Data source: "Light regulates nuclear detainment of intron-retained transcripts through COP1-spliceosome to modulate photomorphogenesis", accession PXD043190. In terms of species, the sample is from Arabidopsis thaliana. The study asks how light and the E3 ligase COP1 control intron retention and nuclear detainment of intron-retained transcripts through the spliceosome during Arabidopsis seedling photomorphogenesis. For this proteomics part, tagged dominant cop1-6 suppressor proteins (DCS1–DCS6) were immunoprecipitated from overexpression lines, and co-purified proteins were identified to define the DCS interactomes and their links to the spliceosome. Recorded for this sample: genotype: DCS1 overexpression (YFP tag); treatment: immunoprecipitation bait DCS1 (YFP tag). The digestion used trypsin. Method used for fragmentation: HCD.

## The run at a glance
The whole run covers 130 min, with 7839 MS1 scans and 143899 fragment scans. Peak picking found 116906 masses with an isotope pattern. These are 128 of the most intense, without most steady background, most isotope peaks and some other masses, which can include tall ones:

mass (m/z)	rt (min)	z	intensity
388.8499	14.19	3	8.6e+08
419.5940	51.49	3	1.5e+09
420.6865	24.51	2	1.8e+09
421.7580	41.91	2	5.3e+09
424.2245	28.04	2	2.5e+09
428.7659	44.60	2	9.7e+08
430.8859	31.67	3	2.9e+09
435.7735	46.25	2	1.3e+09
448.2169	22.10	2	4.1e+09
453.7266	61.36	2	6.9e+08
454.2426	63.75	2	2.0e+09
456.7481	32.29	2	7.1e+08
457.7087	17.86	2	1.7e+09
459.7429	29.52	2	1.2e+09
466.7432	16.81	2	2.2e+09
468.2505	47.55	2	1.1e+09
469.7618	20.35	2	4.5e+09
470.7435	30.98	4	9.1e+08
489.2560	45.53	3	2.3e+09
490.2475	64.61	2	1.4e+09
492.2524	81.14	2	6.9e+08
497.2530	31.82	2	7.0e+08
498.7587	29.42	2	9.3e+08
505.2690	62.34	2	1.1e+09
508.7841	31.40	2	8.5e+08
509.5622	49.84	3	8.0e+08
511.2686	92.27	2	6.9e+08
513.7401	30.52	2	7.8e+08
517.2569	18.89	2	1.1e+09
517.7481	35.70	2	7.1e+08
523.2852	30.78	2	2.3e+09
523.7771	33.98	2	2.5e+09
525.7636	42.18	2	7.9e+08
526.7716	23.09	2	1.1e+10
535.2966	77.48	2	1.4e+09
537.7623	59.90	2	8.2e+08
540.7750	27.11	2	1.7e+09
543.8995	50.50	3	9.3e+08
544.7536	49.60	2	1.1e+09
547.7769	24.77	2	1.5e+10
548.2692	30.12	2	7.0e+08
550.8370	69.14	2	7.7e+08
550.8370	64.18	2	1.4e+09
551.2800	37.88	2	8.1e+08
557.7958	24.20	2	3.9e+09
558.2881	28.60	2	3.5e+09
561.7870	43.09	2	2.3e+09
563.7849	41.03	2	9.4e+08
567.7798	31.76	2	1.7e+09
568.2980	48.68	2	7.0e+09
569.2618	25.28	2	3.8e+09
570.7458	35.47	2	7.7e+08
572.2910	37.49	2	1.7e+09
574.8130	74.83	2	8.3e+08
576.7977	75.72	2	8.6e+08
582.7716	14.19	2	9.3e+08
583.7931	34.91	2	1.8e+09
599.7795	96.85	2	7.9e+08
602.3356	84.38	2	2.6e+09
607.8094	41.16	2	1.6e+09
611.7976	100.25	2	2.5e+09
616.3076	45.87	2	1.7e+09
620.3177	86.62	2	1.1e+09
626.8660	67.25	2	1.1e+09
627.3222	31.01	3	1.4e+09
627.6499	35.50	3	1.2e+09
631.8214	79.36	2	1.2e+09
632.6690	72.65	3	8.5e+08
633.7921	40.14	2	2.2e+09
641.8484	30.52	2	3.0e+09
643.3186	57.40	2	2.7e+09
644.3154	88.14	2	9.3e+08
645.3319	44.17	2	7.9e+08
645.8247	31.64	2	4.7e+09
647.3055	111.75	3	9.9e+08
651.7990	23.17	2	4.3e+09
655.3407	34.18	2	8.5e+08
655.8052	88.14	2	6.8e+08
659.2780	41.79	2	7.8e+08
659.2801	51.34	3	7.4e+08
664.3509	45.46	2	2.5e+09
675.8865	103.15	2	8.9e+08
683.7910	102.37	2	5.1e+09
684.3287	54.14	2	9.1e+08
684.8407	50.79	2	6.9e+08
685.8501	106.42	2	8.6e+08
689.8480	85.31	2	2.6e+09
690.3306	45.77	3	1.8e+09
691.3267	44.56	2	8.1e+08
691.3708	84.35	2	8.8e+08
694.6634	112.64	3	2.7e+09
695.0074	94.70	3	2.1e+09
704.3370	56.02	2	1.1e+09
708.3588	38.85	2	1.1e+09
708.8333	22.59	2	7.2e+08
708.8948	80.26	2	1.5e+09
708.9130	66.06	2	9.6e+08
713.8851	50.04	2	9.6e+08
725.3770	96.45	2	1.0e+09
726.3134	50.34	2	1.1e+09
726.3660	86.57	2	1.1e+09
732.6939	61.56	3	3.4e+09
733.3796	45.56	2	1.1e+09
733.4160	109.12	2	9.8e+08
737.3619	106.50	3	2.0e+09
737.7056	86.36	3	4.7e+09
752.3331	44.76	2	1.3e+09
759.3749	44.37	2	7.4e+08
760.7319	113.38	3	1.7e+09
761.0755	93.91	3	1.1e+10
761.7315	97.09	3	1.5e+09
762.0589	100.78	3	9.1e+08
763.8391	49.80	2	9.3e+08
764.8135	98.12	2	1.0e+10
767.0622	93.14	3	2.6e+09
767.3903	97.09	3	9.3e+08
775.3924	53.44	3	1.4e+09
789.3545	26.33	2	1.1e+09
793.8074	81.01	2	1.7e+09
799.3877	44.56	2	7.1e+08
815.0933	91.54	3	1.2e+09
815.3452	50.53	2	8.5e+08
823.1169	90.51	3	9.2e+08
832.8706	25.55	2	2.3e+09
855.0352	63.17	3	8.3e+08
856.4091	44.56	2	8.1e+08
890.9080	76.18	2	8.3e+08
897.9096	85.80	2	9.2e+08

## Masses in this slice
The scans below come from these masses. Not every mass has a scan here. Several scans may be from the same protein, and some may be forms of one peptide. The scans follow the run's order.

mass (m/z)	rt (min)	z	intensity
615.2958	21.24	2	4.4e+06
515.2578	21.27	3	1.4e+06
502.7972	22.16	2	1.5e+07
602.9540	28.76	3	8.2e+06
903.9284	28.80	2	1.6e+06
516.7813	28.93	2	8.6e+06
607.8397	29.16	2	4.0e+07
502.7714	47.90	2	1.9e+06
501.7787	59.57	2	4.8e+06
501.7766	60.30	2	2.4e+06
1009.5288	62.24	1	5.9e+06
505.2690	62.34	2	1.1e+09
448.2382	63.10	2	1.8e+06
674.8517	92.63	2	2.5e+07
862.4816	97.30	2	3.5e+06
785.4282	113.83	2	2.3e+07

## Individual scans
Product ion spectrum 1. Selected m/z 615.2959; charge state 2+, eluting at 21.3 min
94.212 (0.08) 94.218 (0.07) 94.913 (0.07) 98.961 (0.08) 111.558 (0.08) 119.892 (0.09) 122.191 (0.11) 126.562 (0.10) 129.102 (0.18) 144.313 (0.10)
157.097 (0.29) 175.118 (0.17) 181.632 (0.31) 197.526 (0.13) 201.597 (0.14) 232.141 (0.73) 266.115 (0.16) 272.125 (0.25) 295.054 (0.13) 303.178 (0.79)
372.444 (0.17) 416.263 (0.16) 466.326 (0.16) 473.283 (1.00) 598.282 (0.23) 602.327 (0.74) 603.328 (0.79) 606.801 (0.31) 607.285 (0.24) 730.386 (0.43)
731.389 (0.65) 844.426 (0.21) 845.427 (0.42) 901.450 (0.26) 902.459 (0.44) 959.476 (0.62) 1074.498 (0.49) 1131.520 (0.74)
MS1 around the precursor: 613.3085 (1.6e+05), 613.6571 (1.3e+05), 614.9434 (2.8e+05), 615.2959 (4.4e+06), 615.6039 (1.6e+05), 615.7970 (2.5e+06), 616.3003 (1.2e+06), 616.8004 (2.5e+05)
Sequences that fit:
#1 VGDGGNQEGLAGR [almost certain]
Matched peaks:
  473.283 y5
  303.178 y3
  602.327 y6
  232.141 y2
  730.386 y7
  157.097 b2
  901.450 y9
  272.125 b3
  844.426 y8
  129.102 a2
  175.118 y1
  416.263 y4

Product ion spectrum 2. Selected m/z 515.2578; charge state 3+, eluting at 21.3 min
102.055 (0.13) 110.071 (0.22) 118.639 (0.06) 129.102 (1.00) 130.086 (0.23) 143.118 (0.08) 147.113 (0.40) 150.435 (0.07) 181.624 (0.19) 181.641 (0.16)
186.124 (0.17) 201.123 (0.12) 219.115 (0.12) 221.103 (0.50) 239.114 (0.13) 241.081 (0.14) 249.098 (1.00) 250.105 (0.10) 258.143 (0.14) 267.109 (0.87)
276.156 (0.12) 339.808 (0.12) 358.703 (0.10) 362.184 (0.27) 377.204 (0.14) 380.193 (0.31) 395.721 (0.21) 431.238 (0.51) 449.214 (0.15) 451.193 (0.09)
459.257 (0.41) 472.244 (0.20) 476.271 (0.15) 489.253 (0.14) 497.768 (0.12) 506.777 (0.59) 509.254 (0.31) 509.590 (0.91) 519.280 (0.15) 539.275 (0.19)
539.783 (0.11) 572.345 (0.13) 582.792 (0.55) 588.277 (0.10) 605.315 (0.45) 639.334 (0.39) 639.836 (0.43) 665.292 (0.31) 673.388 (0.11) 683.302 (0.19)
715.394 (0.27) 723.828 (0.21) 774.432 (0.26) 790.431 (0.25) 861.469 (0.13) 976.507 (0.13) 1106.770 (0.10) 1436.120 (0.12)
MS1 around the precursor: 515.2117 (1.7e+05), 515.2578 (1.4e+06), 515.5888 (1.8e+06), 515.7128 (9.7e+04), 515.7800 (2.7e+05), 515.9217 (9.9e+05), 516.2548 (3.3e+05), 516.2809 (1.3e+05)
Sequences that fit:
#1 EHLSTDAGKEVTEK [almost certain]
Matched peaks:
  249.098 b2-H2O
  129.102 y1-H2O
  509.590 prec-NH3^3+
  267.109 b2
  582.792 y11^2+
  431.238 y8^2+
  605.315 y5
  639.836 y12^2+ isotope
  147.113 y1
  639.334 y12^2+
  509.254 prec-H2O^3+
  665.292 b6-H2O
  380.193 b3
  362.184 b3-H2O
  715.394 y6-H2O
  790.431 y7
  130.086 y1-NH3
  110.071 immonium H
  395.721 y7^2+
  472.244 y13^3+
  539.275 y10^2+
  683.302 b6
  186.124 int(GK)
  476.271 y4
  449.214 b4-H2O
  377.204 y3
  258.143 y2-H2O
  861.469 y8
  976.507 y9
  102.055 a1
  239.114 a2
  201.123 int(LS)
  276.156 y2

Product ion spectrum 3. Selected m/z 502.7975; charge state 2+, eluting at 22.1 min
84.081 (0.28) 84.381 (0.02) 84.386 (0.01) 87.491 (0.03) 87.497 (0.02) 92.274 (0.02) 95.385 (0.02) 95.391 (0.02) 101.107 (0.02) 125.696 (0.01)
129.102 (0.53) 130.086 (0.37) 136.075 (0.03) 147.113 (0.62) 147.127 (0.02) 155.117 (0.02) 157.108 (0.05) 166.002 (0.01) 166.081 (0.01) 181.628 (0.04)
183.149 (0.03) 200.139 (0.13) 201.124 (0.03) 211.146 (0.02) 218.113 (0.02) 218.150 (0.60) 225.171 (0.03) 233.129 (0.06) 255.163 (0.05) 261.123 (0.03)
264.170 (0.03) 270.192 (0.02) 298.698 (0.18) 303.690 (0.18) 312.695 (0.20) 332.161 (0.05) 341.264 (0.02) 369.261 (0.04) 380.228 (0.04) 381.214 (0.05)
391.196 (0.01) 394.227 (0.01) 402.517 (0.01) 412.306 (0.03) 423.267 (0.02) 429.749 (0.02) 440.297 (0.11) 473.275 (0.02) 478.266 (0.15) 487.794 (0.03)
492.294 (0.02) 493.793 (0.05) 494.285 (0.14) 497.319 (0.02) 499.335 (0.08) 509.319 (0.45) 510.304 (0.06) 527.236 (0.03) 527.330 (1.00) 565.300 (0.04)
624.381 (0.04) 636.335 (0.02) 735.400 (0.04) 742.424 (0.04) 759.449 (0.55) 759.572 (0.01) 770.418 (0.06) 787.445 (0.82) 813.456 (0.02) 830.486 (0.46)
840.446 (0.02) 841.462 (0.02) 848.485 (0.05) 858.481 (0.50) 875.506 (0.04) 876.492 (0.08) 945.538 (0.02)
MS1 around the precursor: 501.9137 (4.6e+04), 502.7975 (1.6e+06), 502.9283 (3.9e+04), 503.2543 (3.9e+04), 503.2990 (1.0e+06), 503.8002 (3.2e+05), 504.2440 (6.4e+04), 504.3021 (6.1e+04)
Sequences that fit:
#1 RIVASPYAK [almost certain]
Matched peaks:
  527.330 b5
  787.445 b7
  147.113 y1
  218.150 y2
  759.449 a7
  129.102 y1-H2O
  858.481 b8
  830.486 y8-H2O
  509.319 b5-H2O
  130.086 y1-NH3
  84.081 immonium K-NH3
  312.695 b6^2+
  303.690 b6-H2O^2+
  478.266 y4
  494.285 prec-NH3^2+
  200.139 y2-H2O
  440.297 b4
  499.335 a5
  510.304 b5-NH3
  233.129 int(PY-CO)
  770.418 b7-NH3
  493.793 prec-H2O^2+
  332.161 int(PYA)
  848.485 y8
  255.163 b5-H2O^2+
  381.214 y3
  624.381 b6
  735.400 y7
  565.300 y5
  369.261 b3
  412.306 a4
  201.124 y2-NH3
  264.170 b5^2+
  261.123 int(PY)
  136.075 immonium Y
  636.335 y6
  841.462 b8-NH3
  101.107 immonium K
  423.267 b4-NH3
  429.749 b8^2+
  341.264 a3
  270.192 b2
  394.227 b7^2+

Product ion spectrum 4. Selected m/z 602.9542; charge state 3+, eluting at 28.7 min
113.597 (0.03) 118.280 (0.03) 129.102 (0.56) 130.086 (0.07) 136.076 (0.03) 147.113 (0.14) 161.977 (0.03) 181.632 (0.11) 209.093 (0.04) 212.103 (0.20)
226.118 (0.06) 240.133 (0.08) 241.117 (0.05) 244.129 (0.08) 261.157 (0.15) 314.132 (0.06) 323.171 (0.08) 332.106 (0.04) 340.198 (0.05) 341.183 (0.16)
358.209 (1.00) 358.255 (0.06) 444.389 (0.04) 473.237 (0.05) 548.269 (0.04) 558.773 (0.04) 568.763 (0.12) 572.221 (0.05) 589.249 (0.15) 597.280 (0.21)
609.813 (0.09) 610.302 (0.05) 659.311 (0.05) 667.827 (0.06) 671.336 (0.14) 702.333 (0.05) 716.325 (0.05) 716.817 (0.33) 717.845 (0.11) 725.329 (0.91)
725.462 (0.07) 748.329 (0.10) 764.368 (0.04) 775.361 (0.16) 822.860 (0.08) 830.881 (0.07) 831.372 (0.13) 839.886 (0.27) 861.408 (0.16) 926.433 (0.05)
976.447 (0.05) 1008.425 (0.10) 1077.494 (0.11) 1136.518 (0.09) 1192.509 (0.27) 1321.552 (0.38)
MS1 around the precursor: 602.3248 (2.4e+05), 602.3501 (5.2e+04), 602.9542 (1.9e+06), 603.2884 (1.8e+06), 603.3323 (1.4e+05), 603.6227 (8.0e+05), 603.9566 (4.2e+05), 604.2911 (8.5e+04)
Sequences that fit:
#1 KEDTDIYRDPTDPNK [almost certain]
Matched peaks:
  358.209 y3
  725.329 b12^2+
  129.102 y1-H2O
  716.817 b12-NH3^2+
  839.886 y14^2+
  597.280 prec-NH3^3+
  212.103 int(PN)
  341.183 y3-NH3
  775.361 y13^2+
  589.249 b5
  261.157 y2
  147.113 y1
  671.336 y6
  831.372 y14-NH3^2+
  568.763 b9^2+
  717.845 y12^2+
  1136.518 b9
  609.813 y10^2+
  240.133 b2-H2O
  244.129 y2-NH3
  830.881 b14^2+
  130.086 y1-NH3
  667.827 b11^2+
  241.117 b2-NH3
  340.198 y3-H2O
  572.221 b5-NH3
  716.325 b12-H2O^2+
  473.237 y4
  659.311 b11-NH3^2+
  702.333 b6
  136.076 immonium Y

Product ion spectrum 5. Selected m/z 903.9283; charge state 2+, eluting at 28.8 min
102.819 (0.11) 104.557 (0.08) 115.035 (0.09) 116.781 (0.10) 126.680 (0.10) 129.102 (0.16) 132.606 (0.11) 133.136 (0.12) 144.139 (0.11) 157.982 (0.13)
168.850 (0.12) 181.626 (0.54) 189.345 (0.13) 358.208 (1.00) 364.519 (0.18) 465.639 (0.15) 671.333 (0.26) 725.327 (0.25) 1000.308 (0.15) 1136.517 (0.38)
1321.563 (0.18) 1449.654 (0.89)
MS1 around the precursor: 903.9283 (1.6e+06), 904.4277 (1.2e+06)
The same neutral mass as scan 4, at another charge and at about the same time. The peaks in common include scan 4's b9, b12^2+, y3 and y6.
Sequences that fit:
#1 KEDTDIYRDPTDPNK [about even]
Matched peaks:
  358.208 y3
  1449.654 b12
  1136.517 b9
  671.333 y6
  725.327 b12^2+
  129.102 y1-H2O

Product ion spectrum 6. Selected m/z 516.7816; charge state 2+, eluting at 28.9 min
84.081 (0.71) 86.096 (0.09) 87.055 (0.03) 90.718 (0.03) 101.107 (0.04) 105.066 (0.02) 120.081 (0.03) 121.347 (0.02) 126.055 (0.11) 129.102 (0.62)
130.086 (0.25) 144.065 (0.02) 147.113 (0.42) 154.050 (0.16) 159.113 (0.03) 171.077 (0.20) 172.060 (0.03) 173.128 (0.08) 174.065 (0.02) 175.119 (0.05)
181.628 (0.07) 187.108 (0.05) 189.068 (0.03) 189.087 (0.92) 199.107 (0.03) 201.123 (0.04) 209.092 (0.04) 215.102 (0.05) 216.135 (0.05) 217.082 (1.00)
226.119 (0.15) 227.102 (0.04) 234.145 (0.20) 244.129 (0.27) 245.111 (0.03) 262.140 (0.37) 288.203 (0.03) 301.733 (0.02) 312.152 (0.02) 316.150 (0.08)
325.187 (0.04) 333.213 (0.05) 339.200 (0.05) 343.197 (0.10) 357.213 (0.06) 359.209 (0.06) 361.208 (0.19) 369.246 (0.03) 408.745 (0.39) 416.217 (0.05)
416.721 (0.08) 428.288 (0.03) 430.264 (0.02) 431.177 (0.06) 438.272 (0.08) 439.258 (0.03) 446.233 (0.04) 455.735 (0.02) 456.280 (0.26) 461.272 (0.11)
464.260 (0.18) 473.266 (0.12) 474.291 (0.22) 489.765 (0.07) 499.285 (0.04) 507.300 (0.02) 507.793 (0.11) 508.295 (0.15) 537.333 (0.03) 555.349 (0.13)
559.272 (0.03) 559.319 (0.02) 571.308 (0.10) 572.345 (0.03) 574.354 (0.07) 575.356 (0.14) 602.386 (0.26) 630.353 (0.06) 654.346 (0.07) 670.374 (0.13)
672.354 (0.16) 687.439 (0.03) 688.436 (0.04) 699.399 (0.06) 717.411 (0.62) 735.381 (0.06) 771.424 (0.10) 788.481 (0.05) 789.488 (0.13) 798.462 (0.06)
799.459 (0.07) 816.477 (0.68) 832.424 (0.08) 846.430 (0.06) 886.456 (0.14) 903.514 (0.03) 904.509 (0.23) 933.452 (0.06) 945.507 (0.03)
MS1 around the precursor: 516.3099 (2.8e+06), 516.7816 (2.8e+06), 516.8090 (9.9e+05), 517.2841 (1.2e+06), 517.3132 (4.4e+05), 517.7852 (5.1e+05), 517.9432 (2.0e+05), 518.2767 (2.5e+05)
Sequences that fit:
#1 SEVDKLVDK [almost certain]
Matched peaks:
  217.082 b2
  189.087 a2
  84.081 immonium K-NH3
  816.477 y7
  129.102 y1-H2O
  717.411 y6
  147.113 y1
  408.745 y7^2+
  262.140 y2
  244.129 y2-H2O
  456.280 y4-H2O
  602.386 y5
  130.086 y1-NH3
  474.291 y4
  361.208 y3
  464.260 y8-H2O^2+
  672.354 b6
  886.456 b8
  473.266 y8^2+
  771.424 b7
  343.197 y3-H2O
  86.096 immonium L/I
  316.150 b3
  799.459 y7-NH3
  654.346 b6-H2O
  699.399 y6-H2O
  357.213 int(DKL)
  431.177 b4
  359.209 y6^2+
  187.108 int(VD-CO)
  215.102 int(VD)
  101.107 immonium K
  559.272 b5
  245.111 y2-NH3
Probably co-isolated: KDTIIGAVSK (2+), giving y2 234.145, y3 333.213, y5 461.272, y6 574.354, y7 687.439, y8 788.481, y9 903.514

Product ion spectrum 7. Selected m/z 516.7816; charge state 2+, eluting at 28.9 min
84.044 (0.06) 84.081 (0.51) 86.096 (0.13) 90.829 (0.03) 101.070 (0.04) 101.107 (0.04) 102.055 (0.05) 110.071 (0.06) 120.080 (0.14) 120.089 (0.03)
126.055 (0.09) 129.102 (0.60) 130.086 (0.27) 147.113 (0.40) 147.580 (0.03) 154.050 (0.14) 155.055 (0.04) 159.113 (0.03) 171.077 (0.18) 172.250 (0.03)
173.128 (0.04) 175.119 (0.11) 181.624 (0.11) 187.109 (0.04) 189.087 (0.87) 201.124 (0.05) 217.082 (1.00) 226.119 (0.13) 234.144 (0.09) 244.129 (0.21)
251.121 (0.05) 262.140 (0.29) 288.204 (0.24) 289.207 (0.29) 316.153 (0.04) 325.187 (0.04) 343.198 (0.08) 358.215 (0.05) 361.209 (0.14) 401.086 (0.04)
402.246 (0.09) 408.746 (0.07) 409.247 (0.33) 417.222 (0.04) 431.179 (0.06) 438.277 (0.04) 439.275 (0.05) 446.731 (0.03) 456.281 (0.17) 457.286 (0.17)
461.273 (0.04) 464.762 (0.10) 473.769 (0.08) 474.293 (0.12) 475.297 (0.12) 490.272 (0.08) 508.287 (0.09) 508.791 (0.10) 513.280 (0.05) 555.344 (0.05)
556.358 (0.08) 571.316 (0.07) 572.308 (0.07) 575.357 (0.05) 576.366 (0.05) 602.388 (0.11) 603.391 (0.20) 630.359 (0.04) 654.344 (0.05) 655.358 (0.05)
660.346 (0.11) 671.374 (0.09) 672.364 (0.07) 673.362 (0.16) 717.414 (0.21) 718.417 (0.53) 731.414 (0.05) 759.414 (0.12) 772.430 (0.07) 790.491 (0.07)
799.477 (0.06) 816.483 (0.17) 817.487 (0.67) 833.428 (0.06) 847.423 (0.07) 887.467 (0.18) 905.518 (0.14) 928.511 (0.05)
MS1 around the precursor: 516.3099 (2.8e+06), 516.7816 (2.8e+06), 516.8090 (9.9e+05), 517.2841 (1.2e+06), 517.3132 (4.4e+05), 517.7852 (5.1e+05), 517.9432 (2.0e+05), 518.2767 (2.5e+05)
The same precursor as scan 6 and at about the same time. Recurring here: scan 6's y1, y2, y3, y4, y5, y6, y7 and y7^2+.
Sequences that fit:
#1 SEVDKLVDK [almost certain]
Matched peaks:
  217.082 b2
  189.087 a2
  129.102 y1-H2O
  84.081 immonium K-NH3
  147.113 y1
  262.140 y2
  130.086 y1-NH3
  244.129 y2-H2O
  717.414 y6
  816.483 y7
  456.281 y4-H2O
  361.209 y3
  86.096 immonium L/I
  474.293 y4
  602.388 y5
  343.198 y3-H2O
  408.746 y7^2+
  672.364 b6
  431.179 b4
  84.044 immonium E-H2O
  654.344 b6-H2O
  102.055 immonium E
  316.153 b3
  101.107 immonium K

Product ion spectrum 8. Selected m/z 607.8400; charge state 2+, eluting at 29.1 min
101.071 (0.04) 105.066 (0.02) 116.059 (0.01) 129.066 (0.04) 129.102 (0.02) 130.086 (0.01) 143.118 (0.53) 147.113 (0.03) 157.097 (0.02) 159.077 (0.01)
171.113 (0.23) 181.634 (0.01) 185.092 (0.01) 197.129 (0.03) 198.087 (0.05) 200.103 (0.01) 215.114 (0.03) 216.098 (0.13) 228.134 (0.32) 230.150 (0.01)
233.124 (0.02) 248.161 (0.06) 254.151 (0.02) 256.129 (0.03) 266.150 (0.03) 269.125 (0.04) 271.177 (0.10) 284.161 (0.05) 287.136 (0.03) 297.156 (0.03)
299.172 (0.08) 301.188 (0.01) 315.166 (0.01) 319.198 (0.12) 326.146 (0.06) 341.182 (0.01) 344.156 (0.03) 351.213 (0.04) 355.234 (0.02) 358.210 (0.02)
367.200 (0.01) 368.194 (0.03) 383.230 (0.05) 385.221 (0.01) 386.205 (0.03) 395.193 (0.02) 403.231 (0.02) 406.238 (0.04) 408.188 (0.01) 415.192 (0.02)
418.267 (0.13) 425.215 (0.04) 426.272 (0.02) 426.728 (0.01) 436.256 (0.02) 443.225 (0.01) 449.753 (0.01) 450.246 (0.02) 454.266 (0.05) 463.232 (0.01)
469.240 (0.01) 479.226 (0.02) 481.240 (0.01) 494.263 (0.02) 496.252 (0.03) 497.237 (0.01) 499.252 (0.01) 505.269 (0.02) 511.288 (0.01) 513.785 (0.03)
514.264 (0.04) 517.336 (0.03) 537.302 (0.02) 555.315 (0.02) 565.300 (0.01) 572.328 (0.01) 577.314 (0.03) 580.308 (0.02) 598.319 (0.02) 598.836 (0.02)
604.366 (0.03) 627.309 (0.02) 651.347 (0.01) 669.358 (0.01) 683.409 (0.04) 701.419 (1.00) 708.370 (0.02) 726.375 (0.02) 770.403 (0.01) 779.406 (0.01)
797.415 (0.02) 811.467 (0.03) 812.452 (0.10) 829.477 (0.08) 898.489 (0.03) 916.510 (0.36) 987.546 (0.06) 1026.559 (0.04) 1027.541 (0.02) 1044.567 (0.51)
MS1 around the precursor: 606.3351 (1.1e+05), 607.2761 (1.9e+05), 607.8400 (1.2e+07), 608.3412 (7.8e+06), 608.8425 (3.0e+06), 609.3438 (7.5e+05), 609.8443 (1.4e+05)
Sequences that fit:
#1 AVGASQPSVVATK [almost certain]
Matched peaks:
  701.419 y7
  143.118 a2
  1044.567 y11
  916.510 y9
  228.134 b3
  171.113 b2
  216.098 int(SQ)
  418.267 y4
  319.198 y3
  812.452 y8-NH3
  271.177 a4
  299.172 b4
  829.477 y8
  987.546 y10
  248.161 y2
  198.087 int(SQ-H2O)
  383.230 int(PSVV)
  454.266 int(PSVVA)
  284.161 int(PSV)
  351.213 y7^2+
  683.409 y7-H2O
  406.238 y8-H2O^2+
  269.125 int(ASQ-H2O)
  1026.559 y11-H2O
  514.264 b6
  101.071 immonium Q
  129.066 int(GA)
  147.113 y1
  266.150 int(PSV-H2O)
  811.467 y8-H2O
  386.205 b5
  604.366 y6
  496.252 b6-H2O
  368.194 b5-H2O
  517.336 y5
  344.156 int(GASQ)
  287.136 int(ASQ)
  513.785 y11-H2O^2+
  1027.541 y11-NH3
  598.836 prec-H2O^2+
  555.315 int(PSVVAT)
  797.415 b9
  450.246 y9-NH3^2+
  157.097 int(VG)
  358.210 a5
  129.102 y1-H2O
  449.753 y9-H2O^2+
  779.406 b9-H2O
  159.077 int(AS)
  315.166 int(VGAS)
  130.086 y1-NH3
  185.092 int(PS)
  301.188 y3-H2O
  572.328 y12^2+
  230.150 y2-H2O
  497.237 b6-NH3

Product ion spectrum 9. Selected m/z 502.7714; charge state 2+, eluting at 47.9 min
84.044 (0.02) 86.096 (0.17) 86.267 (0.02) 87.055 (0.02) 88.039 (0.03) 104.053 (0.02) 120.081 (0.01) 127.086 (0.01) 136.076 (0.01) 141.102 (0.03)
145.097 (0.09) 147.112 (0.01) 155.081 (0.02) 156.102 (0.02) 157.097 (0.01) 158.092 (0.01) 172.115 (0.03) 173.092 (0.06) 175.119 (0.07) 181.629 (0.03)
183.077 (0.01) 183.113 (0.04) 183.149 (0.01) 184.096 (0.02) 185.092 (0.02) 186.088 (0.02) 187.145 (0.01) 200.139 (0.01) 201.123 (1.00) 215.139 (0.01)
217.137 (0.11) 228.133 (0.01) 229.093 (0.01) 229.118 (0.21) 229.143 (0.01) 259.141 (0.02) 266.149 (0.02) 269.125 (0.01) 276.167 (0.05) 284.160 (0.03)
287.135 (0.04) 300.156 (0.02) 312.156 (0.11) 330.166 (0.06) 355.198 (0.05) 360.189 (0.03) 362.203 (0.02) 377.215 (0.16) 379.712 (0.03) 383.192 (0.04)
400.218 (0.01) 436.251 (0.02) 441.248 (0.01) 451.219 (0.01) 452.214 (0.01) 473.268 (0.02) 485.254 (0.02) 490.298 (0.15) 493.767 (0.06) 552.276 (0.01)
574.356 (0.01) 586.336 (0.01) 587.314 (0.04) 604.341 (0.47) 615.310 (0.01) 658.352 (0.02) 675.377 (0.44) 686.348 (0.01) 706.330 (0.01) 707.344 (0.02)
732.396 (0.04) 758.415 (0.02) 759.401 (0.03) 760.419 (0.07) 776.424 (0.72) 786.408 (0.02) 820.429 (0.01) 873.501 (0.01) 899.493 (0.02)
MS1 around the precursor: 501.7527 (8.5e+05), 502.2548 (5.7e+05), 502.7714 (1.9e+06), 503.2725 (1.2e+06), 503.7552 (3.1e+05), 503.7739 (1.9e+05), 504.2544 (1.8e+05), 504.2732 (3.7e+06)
Sequences that fit:
#1 DLTANLTTR [almost certain]
Matched peaks:
  201.123 a2
  776.424 y7
  604.341 y5
  675.377 y6
  229.118 b2
  86.096 immonium L/I
  377.215 y3
  490.298 y4
  312.156 b3-H2O
  145.097 int(TA-CO)
  175.119 y1
  330.166 b3
  493.767 prec-H2O^2+
  173.092 int(TA)
  276.167 y2
  383.192 b4-H2O
  587.314 y5-NH3
  287.135 int(TAN)
  360.189 y3-NH3
  88.039 a1
  759.401 y7-NH3
  379.712 y7-H2O^2+
  259.141 y2-NH3
  758.415 y7-H2O
  658.352 y6-NH3
  87.055 immonium N
  436.251 y8-H2O^2+
  155.081 int(TA-H2O)
  186.088 int(AN)
  473.268 y4-NH3
  400.218 int(LTAN)
  158.092 y1-NH3
  215.139 int(LT)
  200.139 int(NL-CO)
  228.133 int(NL)
  269.125 int(TAN-H2O)
  586.336 y5-H2O
  187.145 int(LT-CO)

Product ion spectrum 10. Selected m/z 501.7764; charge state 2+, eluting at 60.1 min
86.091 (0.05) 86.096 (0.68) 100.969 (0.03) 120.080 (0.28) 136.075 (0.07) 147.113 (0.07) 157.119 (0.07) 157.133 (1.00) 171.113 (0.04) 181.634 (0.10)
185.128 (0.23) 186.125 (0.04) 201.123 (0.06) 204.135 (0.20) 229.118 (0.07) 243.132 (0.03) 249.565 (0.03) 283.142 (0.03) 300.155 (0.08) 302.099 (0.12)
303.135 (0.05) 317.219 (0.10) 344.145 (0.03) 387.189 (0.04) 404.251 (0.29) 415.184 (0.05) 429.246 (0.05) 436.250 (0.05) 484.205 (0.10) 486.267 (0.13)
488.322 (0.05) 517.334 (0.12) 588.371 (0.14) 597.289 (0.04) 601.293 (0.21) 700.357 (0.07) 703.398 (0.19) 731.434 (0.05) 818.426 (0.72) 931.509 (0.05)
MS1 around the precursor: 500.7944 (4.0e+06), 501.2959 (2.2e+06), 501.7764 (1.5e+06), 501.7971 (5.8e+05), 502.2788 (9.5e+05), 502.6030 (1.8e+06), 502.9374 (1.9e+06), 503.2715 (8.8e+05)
Sequences that fit:
#1 ALDDAISLGK [almost certain]
Matched peaks:
  157.133 a2
  818.426 y8
  86.096 immonium L/I
  404.251 y4
  185.128 b2
  204.135 y2
  703.398 y7
  588.371 y6
  302.099 int(DDA)
  517.334 y5
  317.219 y3
  300.155 b3
  229.118 int(LD)
  147.113 y1
  201.123 int(IS)
  931.509 y9
  415.184 b4
  387.189 a4
  171.113 int(LG)
  186.125 y2-H2O
  344.145 int(LDD)

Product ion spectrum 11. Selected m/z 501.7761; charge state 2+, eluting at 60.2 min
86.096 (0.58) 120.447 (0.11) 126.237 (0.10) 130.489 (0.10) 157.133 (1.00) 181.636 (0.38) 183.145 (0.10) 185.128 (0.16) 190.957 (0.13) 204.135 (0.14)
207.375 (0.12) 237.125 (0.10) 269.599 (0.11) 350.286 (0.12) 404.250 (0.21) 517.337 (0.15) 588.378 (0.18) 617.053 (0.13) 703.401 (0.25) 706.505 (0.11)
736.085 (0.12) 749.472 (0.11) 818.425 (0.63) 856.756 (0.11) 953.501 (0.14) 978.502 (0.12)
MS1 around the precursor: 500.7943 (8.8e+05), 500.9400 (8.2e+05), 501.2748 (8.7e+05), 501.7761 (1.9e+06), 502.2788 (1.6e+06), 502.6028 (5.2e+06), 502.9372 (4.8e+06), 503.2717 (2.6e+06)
The same precursor as scan 10 and at about the same time. The peaks in common include that scan's b2, y2, y4, y5, y6, y7 and y8.
Sequences that fit:
#1 ALDDAISLGK [almost certain]
Matched peaks:
  157.133 a2
  818.425 y8
  86.096 immonium L/I
  703.401 y7
  404.250 y4
  588.378 y6
  185.128 b2
  517.337 y5
  204.135 y2

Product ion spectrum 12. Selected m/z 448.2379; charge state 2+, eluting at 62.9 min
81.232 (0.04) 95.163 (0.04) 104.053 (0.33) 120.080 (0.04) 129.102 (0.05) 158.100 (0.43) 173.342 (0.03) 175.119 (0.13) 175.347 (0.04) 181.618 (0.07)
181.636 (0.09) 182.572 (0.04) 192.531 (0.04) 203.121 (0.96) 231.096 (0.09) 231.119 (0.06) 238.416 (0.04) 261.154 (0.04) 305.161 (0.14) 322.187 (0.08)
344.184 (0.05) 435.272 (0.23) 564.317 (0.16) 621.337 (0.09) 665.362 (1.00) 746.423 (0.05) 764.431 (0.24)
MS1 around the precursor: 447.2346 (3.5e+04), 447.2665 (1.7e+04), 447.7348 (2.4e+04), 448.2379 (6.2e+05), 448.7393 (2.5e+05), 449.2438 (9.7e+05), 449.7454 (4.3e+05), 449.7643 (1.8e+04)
Sequences that fit:
#1 MVTELFR [almost certain]
Matched peaks:
  665.362 y5
  203.121 a2
  104.053 immonium M
  764.431 y6
  435.272 y3
  564.317 y4
  305.161 y2-NH3
  175.119 y1
  231.096 int(TE)
  322.187 y2
  231.119 b2
  344.184 int(TEL)
  746.423 y6-H2O
  120.080 immonium F

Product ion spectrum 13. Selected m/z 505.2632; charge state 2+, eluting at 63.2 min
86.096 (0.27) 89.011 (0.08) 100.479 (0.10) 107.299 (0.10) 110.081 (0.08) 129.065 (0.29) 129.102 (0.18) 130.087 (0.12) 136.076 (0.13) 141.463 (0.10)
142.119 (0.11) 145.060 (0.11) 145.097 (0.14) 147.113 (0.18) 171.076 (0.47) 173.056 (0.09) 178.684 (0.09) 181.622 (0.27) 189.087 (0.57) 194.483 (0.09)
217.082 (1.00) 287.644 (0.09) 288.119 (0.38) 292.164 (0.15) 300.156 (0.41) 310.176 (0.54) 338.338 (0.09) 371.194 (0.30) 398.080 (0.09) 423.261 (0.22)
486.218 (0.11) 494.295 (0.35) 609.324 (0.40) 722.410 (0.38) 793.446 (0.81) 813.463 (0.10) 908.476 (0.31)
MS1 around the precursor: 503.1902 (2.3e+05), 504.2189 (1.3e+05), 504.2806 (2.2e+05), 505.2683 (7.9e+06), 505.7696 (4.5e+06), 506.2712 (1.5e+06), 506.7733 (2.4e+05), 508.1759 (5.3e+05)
Sequences that fit:
#1 TDALDALYK [almost certain]
Matched peaks:
  217.082 b2
  793.446 y7
  189.087 a2
  310.176 y2
  300.156 int(DAL)
  609.324 y5
  722.410 y6
  288.119 b3
  494.295 y4
  908.476 y8
  371.194 int(ALDA)
  86.096 immonium L/I
  423.261 y3
  147.113 y1
  129.102 y1-H2O
  292.164 y2-H2O
  136.076 immonium Y
  130.087 y1-NH3

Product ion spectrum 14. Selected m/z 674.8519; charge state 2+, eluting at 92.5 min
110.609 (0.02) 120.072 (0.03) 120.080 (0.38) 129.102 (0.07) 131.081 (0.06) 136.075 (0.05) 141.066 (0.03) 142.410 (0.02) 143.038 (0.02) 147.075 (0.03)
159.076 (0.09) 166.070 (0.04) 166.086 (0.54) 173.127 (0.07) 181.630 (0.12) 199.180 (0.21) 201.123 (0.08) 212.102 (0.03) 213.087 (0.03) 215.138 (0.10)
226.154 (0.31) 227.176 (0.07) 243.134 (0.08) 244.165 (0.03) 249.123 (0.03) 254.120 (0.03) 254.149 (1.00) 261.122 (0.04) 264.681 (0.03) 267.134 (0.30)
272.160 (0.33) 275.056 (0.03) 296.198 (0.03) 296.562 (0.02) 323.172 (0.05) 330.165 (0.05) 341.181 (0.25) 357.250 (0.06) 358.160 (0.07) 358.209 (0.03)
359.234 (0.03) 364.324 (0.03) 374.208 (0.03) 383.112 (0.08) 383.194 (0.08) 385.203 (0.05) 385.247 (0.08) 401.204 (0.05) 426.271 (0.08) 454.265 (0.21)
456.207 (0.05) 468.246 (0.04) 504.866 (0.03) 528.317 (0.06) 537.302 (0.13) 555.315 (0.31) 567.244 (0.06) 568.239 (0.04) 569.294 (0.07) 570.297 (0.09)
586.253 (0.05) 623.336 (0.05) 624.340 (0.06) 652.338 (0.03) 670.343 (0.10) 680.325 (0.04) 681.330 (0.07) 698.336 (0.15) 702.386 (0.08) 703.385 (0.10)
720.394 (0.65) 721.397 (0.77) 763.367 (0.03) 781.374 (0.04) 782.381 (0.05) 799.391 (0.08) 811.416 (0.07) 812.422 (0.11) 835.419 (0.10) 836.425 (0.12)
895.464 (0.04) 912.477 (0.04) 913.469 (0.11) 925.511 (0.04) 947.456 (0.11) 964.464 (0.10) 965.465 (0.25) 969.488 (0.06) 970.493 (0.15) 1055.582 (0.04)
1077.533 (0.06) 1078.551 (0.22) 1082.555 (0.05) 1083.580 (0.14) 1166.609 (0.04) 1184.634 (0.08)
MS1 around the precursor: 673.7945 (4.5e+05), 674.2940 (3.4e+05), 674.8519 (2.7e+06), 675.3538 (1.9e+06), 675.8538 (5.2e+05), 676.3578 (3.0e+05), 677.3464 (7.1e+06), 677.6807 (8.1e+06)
Sequences that fit:
#1 ASIIEDPKDLTF [almost certain]
Matched peaks:
  254.149 b3-H2O
  720.394 y6
  166.086 y1
  120.080 immonium F
  272.160 b3
  555.315 int(PKDLT)
  267.134 y2
  341.181 int(DPK)
  454.265 int(PKDL)
  835.419 y7
  964.464 y8
  159.076 b2
  702.386 y6-H2O
  385.247 b4
  358.160 int(IED)
  1077.533 y9
  357.250 a4
  969.488 b9
  131.081 a2
  1082.555 b10
  623.336 y5
  330.165 int(DLT)
  456.207 int(DPKD)
  1166.609 b11-NH3
  249.123 y2-H2O
  244.165 a3
  141.066 b2-H2O

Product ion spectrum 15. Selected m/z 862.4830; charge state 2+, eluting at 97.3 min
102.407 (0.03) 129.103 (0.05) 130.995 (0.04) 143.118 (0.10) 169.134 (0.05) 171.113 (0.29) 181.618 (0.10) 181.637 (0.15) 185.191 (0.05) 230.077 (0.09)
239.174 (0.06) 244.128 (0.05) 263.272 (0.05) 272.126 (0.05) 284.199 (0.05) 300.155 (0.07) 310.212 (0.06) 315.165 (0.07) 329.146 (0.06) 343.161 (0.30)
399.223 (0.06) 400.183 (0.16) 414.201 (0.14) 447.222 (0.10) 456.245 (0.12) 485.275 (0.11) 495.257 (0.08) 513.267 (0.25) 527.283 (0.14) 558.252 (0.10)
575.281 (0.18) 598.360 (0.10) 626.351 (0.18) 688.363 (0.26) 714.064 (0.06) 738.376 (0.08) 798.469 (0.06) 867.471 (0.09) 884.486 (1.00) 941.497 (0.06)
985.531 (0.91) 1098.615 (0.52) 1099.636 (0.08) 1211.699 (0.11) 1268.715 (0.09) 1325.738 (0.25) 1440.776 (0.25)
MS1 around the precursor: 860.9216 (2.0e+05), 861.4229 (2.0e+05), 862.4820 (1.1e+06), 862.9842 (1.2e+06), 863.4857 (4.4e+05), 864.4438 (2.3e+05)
Sequences that fit:
#1 VAIDGGLITPVLQNADK [almost certain]
Matched peaks:
  884.486 y8
  985.531 y9
  1098.615 y10
  343.161 int(IDGG)
  171.113 b2
  688.363 y6
  513.267 b6
  1440.776 y14
  1325.738 y13
  575.281 y5
  626.351 b7
  456.245 b5
  1211.699 y11
  485.275 a6
  598.360 a7
  558.252 y5-NH3
  143.118 a2
  447.222 y4
  230.077 int(DGG)
  1268.715 y12
  495.257 b6-H2O
  300.155 int(AID)
  315.165 y3-H2O
  310.212 int(PVL)
  399.223 b4
  284.199 b3
  244.128 y2-H2O
  129.103 y1-H2O

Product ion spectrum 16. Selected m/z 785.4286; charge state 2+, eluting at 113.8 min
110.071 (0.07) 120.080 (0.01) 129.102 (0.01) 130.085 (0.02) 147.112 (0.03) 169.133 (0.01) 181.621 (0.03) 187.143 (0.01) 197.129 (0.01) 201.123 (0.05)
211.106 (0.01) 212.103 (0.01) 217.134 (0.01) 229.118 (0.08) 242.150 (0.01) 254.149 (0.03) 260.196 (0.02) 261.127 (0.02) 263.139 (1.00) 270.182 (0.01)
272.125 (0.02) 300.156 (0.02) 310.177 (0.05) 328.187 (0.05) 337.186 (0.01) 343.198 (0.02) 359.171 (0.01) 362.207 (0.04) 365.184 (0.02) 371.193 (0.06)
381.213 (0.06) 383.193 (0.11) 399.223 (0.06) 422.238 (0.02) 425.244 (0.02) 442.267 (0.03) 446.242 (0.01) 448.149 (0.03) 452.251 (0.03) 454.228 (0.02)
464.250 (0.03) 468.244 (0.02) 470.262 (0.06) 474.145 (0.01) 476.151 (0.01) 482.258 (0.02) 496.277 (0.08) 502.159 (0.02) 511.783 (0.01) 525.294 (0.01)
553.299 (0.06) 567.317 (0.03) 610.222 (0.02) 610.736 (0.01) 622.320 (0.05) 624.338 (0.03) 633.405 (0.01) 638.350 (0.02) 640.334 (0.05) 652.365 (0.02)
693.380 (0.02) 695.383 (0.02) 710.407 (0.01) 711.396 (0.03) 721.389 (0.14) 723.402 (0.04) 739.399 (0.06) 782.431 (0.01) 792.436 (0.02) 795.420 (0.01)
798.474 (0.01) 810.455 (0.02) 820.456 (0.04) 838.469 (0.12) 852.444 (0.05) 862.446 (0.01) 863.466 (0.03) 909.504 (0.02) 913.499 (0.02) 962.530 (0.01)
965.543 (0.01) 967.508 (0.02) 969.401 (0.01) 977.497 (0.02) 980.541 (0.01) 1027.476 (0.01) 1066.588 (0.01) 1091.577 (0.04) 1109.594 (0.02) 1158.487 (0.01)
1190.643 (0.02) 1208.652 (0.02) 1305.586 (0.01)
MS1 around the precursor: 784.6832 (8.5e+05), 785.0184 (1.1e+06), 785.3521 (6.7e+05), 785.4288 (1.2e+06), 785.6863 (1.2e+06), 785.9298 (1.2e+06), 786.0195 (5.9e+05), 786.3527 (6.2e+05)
Sequences that fit:
#1 EVVAAPGVELGSVVPF [almost certain]
Matched peaks:
  263.139 y2
  383.193 int(PGVE)
  496.277 int(PGVEL)
  229.118 b2
  381.213 b4-H2O
  399.223 b4
  553.299 int(PGVELG)
  470.262 b5
  852.444 b9
  201.123 a2
  310.177 b3-H2O
  328.187 b3
  362.207 y3
  723.402 b8
  1091.577 b12-H2O
  624.338 b7
  567.317 b6
  452.251 b5-H2O
  254.149 int(PGV)
  442.267 a5
  300.156 int(ELG)
  343.198 int(GSVV)
  1208.652 b13
  1109.594 b12
  1190.643 b13-H2O
  965.543 b10
  120.080 immonium F
  242.150 int(VAA)
  197.129 int(VP)
  169.133 int(VP-CO)
  211.106 b2-H2O
  270.182 int(VVA)

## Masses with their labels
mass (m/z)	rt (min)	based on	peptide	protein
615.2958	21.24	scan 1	VGDGGNQEGLAGR	PAP26
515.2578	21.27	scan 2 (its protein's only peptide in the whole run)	EHLSTDAGKEVTEK	SCP2 (rests on one peptide)
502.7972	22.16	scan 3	RIVASPYAK	EMB3003
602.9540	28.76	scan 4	KEDTDIYRDPTDPNK	Transmembrane protein, putative (DUF2358) (Q8L604)
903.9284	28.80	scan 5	KEDTDIYRDPTDPNK (uncertain)	Transmembrane protein, putative (DUF2358) (Q8L604), if the peptide is right
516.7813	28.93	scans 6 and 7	SEVDKLVDK	Transmembrane protein, putative (DUF2358) (Q8L604)
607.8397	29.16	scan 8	AVGASQPSVVATK	EMB3003
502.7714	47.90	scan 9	DLTANLTTR	Transmembrane protein, putative (DUF2358) (Q8L604)
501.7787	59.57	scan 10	ALDDAISLGK	NADK2
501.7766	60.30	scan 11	ALDDAISLGK	NADK2
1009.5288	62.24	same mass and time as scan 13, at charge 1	TDALDALYK	EMB3003
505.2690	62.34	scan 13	TDALDALYK	EMB3003
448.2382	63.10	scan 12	MVTELFR	CRR41
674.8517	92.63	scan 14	ASIIEDPKDLTF	EMB3003
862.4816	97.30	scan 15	VAIDGGLITPVLQNADK	EMB3003
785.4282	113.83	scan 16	EVVAAPGVELGSVVPF	EMB3003

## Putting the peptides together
- Scans 3, 8, 13, 14, 15 and 16: 6 peptides of Dihydrolipoyllysine-residue acetyltransferase component 5 of pyruvate dehydrogenase complex, chloroplastic (EMB3003, Q9C8P0). These scans cover residues 182-190, 234-249, 277-285, 334-350, 408-420 and 454-465 of its 465 residues.
- Scans 4, 6, 7 and 9: 3 peptides of Transmembrane protein, putative (DUF2358) (At1g65230, Q8L604). These scans cover residues 53-61 and 230-253 of its 286 residues. Scan 5 may belong here too.